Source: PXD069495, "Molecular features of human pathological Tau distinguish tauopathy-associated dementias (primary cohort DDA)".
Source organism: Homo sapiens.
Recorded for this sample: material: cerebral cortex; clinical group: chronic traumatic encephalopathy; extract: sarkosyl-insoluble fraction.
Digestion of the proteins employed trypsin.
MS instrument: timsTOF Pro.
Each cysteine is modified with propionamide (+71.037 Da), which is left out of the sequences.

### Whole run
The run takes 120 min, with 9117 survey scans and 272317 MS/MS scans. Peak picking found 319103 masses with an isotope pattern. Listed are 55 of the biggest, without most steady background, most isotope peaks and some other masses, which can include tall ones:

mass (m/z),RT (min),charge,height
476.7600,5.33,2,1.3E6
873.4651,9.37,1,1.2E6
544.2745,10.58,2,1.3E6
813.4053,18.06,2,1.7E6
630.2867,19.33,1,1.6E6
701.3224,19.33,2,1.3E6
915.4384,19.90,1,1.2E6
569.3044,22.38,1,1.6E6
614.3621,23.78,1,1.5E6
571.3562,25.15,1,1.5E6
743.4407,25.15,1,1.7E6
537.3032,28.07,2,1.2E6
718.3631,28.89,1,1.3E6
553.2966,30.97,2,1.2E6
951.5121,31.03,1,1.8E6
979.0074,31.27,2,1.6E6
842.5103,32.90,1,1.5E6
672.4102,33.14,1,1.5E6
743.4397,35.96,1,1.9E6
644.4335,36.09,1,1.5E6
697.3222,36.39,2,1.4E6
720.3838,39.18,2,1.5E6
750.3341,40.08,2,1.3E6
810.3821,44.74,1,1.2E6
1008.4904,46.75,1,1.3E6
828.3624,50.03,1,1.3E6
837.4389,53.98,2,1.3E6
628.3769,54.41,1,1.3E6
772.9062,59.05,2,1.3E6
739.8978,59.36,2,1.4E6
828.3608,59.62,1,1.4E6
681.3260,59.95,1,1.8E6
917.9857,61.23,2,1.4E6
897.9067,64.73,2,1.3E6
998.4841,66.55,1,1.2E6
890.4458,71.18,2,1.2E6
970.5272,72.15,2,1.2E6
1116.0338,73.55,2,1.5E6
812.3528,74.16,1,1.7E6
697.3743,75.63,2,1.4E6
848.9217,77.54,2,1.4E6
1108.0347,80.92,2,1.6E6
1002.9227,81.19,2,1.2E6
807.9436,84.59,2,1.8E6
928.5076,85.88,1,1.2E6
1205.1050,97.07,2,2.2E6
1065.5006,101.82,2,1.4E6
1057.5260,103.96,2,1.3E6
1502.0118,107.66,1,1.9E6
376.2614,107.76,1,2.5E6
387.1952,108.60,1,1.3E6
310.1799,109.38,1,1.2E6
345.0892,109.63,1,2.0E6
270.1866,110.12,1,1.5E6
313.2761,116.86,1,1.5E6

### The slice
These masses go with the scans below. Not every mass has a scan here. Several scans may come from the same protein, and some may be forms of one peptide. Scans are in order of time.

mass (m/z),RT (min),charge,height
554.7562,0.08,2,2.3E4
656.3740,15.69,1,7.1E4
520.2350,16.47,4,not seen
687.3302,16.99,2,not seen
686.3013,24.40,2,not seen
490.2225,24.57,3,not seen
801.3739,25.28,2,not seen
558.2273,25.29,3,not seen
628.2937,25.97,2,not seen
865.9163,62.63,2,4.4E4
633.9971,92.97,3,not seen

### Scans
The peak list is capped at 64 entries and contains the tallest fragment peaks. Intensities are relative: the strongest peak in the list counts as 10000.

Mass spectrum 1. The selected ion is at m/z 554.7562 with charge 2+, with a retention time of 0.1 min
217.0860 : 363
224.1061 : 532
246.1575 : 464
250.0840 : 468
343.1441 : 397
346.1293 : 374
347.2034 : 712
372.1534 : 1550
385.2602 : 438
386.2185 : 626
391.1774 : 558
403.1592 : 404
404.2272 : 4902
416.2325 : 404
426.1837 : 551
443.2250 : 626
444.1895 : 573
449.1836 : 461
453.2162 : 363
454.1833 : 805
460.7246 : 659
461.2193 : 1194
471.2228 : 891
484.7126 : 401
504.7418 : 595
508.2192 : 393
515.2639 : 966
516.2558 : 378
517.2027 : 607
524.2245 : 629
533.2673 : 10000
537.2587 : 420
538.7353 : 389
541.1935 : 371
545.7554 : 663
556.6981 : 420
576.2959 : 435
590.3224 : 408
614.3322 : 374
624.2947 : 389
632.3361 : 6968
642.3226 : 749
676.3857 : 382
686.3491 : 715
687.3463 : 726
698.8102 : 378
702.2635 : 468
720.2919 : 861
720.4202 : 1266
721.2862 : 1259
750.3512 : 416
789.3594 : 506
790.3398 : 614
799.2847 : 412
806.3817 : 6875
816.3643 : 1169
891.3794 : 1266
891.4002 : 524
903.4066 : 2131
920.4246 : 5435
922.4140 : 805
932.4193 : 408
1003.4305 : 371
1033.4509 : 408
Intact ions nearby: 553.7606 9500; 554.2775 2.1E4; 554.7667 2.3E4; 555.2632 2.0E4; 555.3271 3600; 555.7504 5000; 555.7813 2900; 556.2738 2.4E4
Proposed sequence: STNCVEGTAR
Reliability: very strong
Runners-up: none found
Source protein: Sodium/potassium-transporting ATPase subunit alpha-3 (ATP1A3, P13637) (or a close relative)
Fragment ions:
- 533.2673: y5
- 632.3361: y6
- 806.3817: y7
- 920.4246: y8
- 404.2272: y4
- 903.4066: y8-NH3
- 347.2034: y3
- 545.7554: prec-H2O^2+
- 386.2185: y4-H2O
- 789.3594: y7-NH3
- 246.1575: y2

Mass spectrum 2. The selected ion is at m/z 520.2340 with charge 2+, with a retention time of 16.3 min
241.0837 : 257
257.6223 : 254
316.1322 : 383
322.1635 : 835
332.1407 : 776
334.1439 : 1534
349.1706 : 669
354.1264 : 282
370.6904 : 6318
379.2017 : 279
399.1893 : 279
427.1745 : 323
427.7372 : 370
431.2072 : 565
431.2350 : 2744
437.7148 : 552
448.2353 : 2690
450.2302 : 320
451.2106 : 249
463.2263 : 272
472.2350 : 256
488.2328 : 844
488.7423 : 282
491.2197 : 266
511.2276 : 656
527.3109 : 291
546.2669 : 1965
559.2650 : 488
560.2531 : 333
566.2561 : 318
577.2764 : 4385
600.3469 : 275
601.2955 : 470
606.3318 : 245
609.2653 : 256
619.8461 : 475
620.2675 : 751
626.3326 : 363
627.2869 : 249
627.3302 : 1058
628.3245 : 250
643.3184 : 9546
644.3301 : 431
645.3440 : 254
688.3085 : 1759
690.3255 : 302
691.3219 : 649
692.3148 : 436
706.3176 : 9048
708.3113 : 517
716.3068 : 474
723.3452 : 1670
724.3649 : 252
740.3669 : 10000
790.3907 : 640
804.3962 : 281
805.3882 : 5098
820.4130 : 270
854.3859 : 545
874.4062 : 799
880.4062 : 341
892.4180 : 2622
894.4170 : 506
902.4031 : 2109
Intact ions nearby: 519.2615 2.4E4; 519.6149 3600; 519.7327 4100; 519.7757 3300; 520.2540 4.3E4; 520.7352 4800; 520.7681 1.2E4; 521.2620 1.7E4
Proposed sequence: M(ox)SVEEVCR
Reliability: very strong
Runners-up: none found
Source protein: Sodium/potassium-transporting ATPase subunit alpha-3 (ATP1A3, P13637)
Fragment ions:
- 706.3176: y5
- 805.3882: y6
- 577.2764: y4
- 448.2353: y3
- 892.4180: y7
- 688.3085: y5-H2O
- 334.1439: b3
- 488.2328: prec-CH4SO^2+
- 874.4062: y7-H2O
- 332.1407: y2-NH3
- 349.1706: y2
- 511.2276: prec-H2O^2+
- 431.2072: y3-NH3
- 437.7148: y7-H2O^2+
- 559.2650: y4-H2O
- 316.1322: b3-H2O
- 560.2531: y4-NH3
- 399.1893: b4-CH4SO
Looks chimeric with: EGIPPDQQR, 2+, precursor 520.27. Ions: y3 431.2350, y4 546.2669, y5 643.3184, y6 740.3669

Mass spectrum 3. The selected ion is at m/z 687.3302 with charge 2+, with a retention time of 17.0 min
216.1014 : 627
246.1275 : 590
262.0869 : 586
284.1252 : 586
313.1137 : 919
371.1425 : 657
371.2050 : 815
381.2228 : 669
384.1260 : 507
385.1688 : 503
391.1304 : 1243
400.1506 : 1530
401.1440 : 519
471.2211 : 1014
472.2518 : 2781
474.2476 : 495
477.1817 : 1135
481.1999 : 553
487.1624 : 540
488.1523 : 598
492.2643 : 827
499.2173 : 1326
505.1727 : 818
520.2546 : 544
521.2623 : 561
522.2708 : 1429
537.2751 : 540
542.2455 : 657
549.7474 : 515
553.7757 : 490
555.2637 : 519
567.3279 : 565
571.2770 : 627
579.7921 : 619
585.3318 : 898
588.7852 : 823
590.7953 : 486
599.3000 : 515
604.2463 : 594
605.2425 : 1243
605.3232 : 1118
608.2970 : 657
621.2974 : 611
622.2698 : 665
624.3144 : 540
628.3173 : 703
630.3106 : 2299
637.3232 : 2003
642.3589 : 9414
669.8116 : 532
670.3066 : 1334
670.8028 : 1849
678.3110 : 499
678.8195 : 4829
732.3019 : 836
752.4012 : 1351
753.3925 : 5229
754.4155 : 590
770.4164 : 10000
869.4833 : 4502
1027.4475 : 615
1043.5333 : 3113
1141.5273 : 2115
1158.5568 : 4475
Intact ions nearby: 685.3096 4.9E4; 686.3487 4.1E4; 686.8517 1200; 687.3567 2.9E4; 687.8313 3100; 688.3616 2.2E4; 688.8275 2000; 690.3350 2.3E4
Proposed sequence: NTDCVQGLTHSK
Reliability: very strong
Runners-up: none found
Source protein: Sodium/potassium-transporting ATPase subunit alpha-3 (ATP1A3, P13637)
Fragment ions:
- 770.4164: y7
- 642.3589: y6
- 753.3925: y7-NH3
- 678.8195: prec-NH3^2+
- 869.4833: y8
- 1158.5568: y10
- 1043.5333: y9
- 472.2518: y4
- 630.3106: y11^2+
- 1141.5273: y10-NH3
- 522.2708: y9^2+
- 752.4012: y7-H2O
- 391.1304: int. TDC
- 313.1137: b3-H2O
- 585.3318: y5
- 732.3019: b6
- 505.1727: b4
- 371.2050: y3
- 216.1014: b2
- 571.2770: y10-NH3^2+
- 579.7921: y10^2+
- 621.2974: y11-H2O^2+
- 488.1523: b4-NH3
- 604.2463: b5
- 567.3279: y5-H2O
- 487.1624: b4-H2O

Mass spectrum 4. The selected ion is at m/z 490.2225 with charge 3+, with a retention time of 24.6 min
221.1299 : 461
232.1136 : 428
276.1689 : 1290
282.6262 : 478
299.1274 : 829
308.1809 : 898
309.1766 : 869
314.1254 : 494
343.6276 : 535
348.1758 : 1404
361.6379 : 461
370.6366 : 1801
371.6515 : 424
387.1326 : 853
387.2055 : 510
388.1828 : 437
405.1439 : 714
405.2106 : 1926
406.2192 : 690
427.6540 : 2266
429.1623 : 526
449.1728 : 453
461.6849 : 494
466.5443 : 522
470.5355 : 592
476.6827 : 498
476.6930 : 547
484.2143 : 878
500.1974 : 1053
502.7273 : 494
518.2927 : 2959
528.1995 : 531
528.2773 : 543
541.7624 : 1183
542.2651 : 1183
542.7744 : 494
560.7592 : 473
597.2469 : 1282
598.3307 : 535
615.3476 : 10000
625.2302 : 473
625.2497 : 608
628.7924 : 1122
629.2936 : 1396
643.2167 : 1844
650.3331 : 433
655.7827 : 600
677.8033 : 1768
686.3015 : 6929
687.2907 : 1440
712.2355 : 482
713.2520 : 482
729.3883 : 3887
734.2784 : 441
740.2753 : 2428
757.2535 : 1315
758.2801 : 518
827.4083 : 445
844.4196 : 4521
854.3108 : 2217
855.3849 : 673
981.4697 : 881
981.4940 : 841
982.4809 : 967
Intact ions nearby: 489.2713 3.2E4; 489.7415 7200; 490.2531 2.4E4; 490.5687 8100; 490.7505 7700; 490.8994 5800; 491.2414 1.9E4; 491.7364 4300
Proposed sequence: PDCTHDNPLETR
Reliability: very strong
Runners-up: none found
Source protein: Sodium/potassium-transporting ATPase subunit alpha-3 (ATP1A3, P13637)
Fragment ions:
- 615.3476: y5
- 686.3015: y11^2+
- 844.4196: y7
- 729.3883: y6
- 518.2927: y4
- 740.2753: b6
- 427.6540: b7^2+
- 854.3108: b7
- 405.2106: y3
- 370.6366: b6^2+
- 629.2936: y10^2+ 13C
- 276.1689: y2
- 597.2469: b10^2+
- 541.7624: y9^2+
- 542.2651: y9^2+ 13C
- 628.7924: y10^2+
- 982.4809: y8 13C
- 308.1809: y5^2+
- 981.4697: y8
- 484.2143: prec-H2O^3+
- 387.1326: b3
- 598.3307: y5-NH3
- 387.2055: y3-H2O
- 625.2302: b5
- 361.6379: b6-H2O^2+
- 388.1828: y3-NH3

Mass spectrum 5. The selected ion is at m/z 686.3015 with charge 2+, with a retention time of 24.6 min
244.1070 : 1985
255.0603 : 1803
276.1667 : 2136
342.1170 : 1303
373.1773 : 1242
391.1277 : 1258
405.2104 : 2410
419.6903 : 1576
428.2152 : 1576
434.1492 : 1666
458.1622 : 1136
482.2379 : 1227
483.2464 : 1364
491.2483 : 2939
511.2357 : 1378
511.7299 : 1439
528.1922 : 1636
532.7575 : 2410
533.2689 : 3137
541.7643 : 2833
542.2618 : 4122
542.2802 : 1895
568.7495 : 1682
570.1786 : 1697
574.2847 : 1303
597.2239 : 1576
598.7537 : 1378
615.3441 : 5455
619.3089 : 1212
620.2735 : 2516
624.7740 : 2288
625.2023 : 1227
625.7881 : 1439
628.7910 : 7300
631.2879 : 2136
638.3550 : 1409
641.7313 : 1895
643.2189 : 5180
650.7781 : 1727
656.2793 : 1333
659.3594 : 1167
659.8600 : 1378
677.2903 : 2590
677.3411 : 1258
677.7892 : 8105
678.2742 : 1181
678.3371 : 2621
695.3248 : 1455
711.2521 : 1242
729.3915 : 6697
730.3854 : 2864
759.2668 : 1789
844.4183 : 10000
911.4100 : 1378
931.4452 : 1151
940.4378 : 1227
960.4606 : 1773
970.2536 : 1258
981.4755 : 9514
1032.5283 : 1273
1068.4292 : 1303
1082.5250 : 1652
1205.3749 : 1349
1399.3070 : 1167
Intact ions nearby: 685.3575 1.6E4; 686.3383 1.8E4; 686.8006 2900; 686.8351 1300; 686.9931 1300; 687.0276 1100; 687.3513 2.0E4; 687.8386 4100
Compared with scan 4, the neutral mass is about 97.06 Da lighter. The peaks in common include scan 4's y2, y3, y5, y6, y7, y8, y9^2+ and y10^2+. Shifted by that mass: scan 4's b6 to 643.2189 (b5 here).
Proposed sequence: DCTHDNPLETR
Reliability: very strong
Runners-up: none found
Source protein: Sodium/potassium-transporting ATPase subunit alpha-3 (ATP1A3, P13637)
Fragment ions:
- 844.4183: y7
- 981.4755: y8
- 677.7892: prec-NH3^2+
- 628.7910: y10^2+
- 729.3915: y6
- 615.3441: y5
- 643.2189: b5
- 491.2483: y8^2+
- 541.7643: y9^2+
- 677.2903: prec-H2O^2+
- 620.2735: y10-NH3^2+
- 405.2104: y3
- 532.7575: y9-H2O^2+
- 276.1667: y2
- 1082.5250: y9
- 528.1922: b4
- 391.1277: b3
- 482.2379: y8-H2O^2+
- 625.2023: b5-H2O

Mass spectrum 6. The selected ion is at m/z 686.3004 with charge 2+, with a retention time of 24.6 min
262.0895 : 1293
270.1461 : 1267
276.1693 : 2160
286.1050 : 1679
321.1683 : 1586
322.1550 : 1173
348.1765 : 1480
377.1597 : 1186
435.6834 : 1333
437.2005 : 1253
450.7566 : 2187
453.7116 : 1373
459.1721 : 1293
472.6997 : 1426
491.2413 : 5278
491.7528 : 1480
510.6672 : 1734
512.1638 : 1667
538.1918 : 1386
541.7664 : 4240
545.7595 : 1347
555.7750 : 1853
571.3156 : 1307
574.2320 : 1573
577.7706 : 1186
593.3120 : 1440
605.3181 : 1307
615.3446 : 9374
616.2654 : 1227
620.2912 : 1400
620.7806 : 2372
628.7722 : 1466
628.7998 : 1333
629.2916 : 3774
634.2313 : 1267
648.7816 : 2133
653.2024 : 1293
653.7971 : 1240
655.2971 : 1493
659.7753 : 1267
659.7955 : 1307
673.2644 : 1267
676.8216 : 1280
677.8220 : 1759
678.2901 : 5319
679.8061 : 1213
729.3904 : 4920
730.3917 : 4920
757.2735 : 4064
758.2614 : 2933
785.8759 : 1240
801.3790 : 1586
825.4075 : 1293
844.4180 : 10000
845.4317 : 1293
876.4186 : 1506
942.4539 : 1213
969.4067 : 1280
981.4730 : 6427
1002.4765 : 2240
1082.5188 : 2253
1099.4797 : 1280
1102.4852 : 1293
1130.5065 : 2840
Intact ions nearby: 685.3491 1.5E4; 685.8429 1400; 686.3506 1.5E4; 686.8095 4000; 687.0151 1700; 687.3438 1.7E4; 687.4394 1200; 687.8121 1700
Same precursor as scan 5 and at about the same time. The peaks in common include that scan's y5, y6, y7, y8, y8^2+, y9, y9^2+ and y10^2+.
Proposed sequence: DCTHDNPLETR
Reliability: very strong
Runners-up: none found
Source protein: Sodium/potassium-transporting ATPase subunit alpha-3 (ATP1A3, P13637)
Fragment ions:
- 844.4180: y7
- 615.3446: y5
- 981.4730: y8
- 491.2413: y8^2+
- 729.3904: y6
- 541.7664: y9^2+
- 1082.5188: y9
- 276.1693: y2
- 628.7998: y10^2+
- 262.0895: a2

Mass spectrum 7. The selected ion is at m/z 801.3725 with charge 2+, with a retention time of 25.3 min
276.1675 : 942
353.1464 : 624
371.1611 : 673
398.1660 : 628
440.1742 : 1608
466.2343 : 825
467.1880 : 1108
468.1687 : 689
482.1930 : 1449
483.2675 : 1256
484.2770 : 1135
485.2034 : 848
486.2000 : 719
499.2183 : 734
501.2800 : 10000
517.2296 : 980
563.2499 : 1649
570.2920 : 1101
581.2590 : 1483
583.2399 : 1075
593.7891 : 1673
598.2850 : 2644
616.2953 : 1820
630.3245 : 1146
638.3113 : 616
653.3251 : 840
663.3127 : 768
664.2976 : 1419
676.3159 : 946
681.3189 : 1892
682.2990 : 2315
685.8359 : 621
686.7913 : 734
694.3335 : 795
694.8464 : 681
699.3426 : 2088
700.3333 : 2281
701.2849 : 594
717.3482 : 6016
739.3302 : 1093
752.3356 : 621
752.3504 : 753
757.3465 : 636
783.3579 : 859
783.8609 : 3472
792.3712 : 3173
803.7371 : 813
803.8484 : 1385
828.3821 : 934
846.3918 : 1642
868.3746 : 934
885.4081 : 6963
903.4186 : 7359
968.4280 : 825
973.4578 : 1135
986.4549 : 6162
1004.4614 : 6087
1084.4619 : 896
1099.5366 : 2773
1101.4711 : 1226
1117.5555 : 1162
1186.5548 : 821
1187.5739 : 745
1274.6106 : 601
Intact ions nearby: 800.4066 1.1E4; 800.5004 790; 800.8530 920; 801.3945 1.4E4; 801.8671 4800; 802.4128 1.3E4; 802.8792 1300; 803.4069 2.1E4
Proposed sequence: VDNSSLT(-h2o)GESEPQTR
Reliability: moderate
Runners-up: VDNSS(-h2o)LTGESEPQTR (very weak)
Too few site-determining ions to place the modification firmly.
Source protein: Sodium/potassium-transporting ATPase subunit alpha-3 (ATP1A3, P13637) (or a close relative), if the peptide is right
Fragment ions for the first candidate:
- 501.2800: y4
- 903.4186: y8
- 885.4081: b9
- 986.4549: y9
- 717.3482: y6
- 792.3712: prec-H2O^2+
- 1099.5366: y10
- 598.2850: b6-H2O
- 682.2990: b7-NH3
- 700.3333: y6-NH3
- 699.3426: b7
- 681.3189: b7-H2O
- 616.2953: b6
- 593.7891: y11^2+
- 846.3918: y7
- 483.2675: y4-H2O
- 1101.4711: b11
- 630.3245: y5
- 739.3302: b8-NH3
- 276.1675: y2
- 828.3821: y7-H2O
- 868.3746: b9-NH3
- 1084.4619: b11-NH3
- 485.2034: b5-H2O
- 968.4280: y9-H2O
- 1186.5548: y11
- 694.3335: y13^2+
- 398.1660: b4-H2O

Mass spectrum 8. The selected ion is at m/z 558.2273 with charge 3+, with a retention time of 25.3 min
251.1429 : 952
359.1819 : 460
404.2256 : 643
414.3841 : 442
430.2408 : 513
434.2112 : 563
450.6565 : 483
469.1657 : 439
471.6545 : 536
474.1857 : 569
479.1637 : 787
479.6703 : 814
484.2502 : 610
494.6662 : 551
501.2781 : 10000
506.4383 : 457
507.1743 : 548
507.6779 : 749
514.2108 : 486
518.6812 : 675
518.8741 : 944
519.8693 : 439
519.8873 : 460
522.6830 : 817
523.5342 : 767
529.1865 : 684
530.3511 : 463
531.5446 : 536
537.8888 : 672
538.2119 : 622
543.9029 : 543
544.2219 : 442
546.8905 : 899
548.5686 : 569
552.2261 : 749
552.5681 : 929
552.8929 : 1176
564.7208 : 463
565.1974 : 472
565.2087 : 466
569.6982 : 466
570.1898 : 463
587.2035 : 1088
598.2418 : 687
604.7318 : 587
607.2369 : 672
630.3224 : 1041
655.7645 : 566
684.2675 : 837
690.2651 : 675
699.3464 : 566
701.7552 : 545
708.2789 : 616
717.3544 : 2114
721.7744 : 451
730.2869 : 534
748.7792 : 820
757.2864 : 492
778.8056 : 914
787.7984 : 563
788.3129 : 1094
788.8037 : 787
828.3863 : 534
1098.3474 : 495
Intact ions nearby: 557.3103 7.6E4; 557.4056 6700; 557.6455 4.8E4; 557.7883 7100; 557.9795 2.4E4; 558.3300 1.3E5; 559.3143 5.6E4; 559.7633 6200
Proposed sequence: VDNSSLTGESEPQTR + an iron(III) ion in place of three protons (+52.911 Da) (site open)
Reliability: weak
Runners-up: none found
Source protein: Sodium/potassium-transporting ATPase subunit alpha-3 (ATP1A3, P13637) (or a close relative), if the peptide is right
Fragment ions:
- 501.2781: y4
- 630.3224: y5
- 251.1429: y4^2+
- 552.2261: prec-H2O^3+
- 529.1865: y9^2+
- 404.2256: y3
- 484.2502: y4-NH3
- 699.3464: y6-H2O
- 359.1819: y6^2+

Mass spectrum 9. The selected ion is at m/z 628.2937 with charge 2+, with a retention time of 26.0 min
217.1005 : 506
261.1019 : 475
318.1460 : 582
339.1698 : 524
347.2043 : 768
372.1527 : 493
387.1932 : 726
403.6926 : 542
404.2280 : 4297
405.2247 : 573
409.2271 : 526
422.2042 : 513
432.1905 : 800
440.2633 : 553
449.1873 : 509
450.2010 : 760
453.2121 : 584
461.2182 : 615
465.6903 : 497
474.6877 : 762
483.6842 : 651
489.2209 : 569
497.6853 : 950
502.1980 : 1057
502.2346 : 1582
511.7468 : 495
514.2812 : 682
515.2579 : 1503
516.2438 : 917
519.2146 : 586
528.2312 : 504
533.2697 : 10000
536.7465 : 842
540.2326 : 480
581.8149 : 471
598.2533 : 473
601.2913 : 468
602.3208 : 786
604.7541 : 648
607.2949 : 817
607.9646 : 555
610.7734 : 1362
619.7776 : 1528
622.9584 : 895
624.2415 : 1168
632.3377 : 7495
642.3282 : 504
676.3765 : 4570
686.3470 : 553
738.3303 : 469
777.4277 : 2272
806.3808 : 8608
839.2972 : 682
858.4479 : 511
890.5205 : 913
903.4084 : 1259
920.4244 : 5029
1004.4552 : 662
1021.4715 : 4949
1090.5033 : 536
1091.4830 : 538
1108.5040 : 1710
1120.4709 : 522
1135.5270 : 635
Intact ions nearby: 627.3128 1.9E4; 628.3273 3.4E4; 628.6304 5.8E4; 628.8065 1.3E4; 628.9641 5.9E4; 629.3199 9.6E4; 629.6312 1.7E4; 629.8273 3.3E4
Against scan 1, this peptide measures about 147.07 Da heavier. The peaks in common include scan 1's y3, y4, y5, y6, y7 and y8.
Proposed sequence: FSTNCVEGTAR
Reliability: very strong
Runners-up: none found
Source protein: Sodium/potassium-transporting ATPase subunit alpha-3 (ATP1A3, P13637) (or a close relative)
Fragment ions:
- 533.2697: y5
- 806.3808: y7
- 632.3377: y6
- 920.4244: y8
- 1021.4715: y9
- 404.2280: y4
- 1108.5040: y10
- 502.2346: y9-H2O^2+
- 619.7776: prec-NH3^2+
- 515.2579: y5-H2O
- 903.4084: y8-NH3
- 624.2415: b5
- 516.2438: y5-NH3
- 432.1905: b4-H2O
- 347.2043: y3
- 450.2010: b4
- 387.1932: y4-NH3
- 1004.4552: y9-NH3
- 318.1460: b3-H2O
- 403.6926: y7^2+
- 1091.4830: y10-NH3
- 1090.5033: y10-H2O
- 422.2042: a4
- 217.1005: b2-H2O

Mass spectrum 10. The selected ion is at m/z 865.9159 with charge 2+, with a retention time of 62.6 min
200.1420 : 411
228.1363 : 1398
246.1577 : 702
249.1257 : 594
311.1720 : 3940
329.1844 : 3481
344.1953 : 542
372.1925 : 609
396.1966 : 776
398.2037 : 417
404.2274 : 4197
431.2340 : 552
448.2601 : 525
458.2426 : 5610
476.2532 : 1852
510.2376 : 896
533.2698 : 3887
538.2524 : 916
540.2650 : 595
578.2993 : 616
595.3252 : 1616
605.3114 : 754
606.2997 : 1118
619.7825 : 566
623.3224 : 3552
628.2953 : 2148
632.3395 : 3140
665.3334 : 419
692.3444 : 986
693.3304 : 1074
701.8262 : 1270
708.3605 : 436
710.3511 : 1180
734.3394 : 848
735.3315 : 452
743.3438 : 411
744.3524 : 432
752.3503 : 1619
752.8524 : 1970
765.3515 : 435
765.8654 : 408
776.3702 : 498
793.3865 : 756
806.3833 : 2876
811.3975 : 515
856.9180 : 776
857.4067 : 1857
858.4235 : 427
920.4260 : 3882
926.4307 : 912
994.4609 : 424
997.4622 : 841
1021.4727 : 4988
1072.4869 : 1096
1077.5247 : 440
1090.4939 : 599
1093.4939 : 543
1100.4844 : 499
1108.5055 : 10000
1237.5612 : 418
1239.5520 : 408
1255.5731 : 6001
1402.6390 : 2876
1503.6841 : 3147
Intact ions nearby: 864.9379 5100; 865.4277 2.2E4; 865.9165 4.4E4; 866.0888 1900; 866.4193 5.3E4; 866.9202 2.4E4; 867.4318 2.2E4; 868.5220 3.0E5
Against scan 9, the neutral mass is about 475.24 Da heavier. The peaks in common include that scan's y4, y5, y6, y7, y8, y9 and y10.
Proposed sequence: NITFFSTNCVEGTAR
Reliability: very strong
Runners-up: none found
Source protein: Sodium/potassium-transporting ATPase subunit alpha-3 (ATP1A3, P13637)
Fragment ions:
- 1108.5055: y10
- 1255.5731: y11
- 458.2426: b4-H2O
- 1021.4727: y9
- 404.2274: y4
- 311.1720: b3-H2O
- 533.2698: y5
- 920.4260: y8
- 623.3224: b5
- 329.1844: b3
- 1503.6841: y13
- 632.3395: y6
- 806.3833: y7
- 1402.6390: y12
- 628.2953: y11^2+
- 752.8524: y13^2+ 13C
- 857.4067: prec-NH3^2+
- 476.2532: b4
- 752.3503: y13^2+
- 595.3252: a5
- 228.1363: b2
- 701.8262: y12^2+
- 710.3511: b6
- 606.2997: b5-NH3
- 693.3304: b6-NH3
- 692.3444: b6-H2O
- 856.9180: prec-H2O^2+
- 793.3865: b7-H2O
- 605.3114: b5-H2O
- 246.1577: y2
- 1090.4939: y10-H2O
- 249.1257: int. TF
- 619.7825: y11-NH3^2+
- 448.2601: a4
- 811.3975: b7
- 1237.5612: y11-H2O
- 200.1420: a2
- 743.3438: y13-H2O^2+

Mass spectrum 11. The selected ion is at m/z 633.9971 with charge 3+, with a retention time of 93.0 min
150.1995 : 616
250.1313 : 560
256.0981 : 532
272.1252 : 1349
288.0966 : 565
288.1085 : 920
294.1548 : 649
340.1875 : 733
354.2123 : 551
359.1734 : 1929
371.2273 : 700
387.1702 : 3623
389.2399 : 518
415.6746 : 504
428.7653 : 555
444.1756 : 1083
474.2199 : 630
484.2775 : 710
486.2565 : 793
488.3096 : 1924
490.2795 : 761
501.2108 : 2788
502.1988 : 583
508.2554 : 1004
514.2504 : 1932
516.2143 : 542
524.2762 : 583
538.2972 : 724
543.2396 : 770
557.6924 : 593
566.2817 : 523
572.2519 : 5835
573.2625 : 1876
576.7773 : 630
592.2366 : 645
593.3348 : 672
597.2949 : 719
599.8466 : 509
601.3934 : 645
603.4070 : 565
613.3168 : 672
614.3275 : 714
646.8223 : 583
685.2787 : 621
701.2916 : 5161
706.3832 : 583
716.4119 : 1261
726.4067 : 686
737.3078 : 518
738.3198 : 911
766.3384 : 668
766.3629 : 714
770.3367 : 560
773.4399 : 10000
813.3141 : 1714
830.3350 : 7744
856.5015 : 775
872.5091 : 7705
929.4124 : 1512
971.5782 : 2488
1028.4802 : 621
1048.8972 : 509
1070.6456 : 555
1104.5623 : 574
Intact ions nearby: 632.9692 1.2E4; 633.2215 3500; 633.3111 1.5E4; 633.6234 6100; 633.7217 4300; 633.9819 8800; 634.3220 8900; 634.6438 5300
Proposed sequence: (fo)-MQVNAEEVVVGDLVEIK
Reliability: strong
Runners-up: none found
Source protein: Sodium/potassium-transporting ATPase subunit alpha-3 (ATP1A3, P13637)
Fragment ions:
- 773.4399: y7
- 830.3350: b7
- 872.5091: y8
- 572.2519: b5
- 701.2916: b6
- 387.1702: b3
- 501.2108: b4
- 971.5782: y9
- 359.1734: a3
- 488.3096: y4
- 813.3141: b7-NH3
- 929.4124: b8
- 272.1252: int. VGD
- 716.4119: y6
- 444.1756: int. NAEE
- 538.2972: y15^3+
- 371.2273: y3-H2O
- 601.3934: y5
- 1028.4802: b9
- 1070.6456: y10
- 389.2399: y3

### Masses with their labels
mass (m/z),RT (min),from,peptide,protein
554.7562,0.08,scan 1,STNCVEGTAR,ATP1A3 (or a close relative)
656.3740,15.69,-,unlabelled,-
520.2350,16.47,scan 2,M(ox)SVEEVCR,ATP1A3
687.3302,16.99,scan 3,NTDCVQGLTHSK,ATP1A3
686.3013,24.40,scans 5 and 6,DCTHDNPLETR,ATP1A3
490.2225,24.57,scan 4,PDCTHDNPLETR,ATP1A3
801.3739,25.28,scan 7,VDNSSLT(-h2o)GESEPQTR (uncertain),"ATP1A3 (or a close relative), if the peptide is right"
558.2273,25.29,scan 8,"VDNSSLTGESEPQTR and an iron(III) ion in place of three protons (+52.911 Da), position not fixed by the fragments (only a guess)","ATP1A3 (or a close relative), if the peptide is right"
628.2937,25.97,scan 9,FSTNCVEGTAR,ATP1A3 (or a close relative)
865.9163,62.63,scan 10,NITFFSTNCVEGTAR,ATP1A3
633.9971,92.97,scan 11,(fo)-MQVNAEEVVVGDLVEIK,ATP1A3

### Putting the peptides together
- Scans 1, 2, 3, 4, 5, 6, 9, 10 and 11: 8 peptides of Sodium/potassium-transporting ATPase subunit alpha-3 (ATP1A3, P13637). These scans cover residues 36-43, 46-57, 168-184 and 219-245 of its 1013 residues. 2 of the peptides could also come from a close relative. Scans 7 and 8 may belong here too.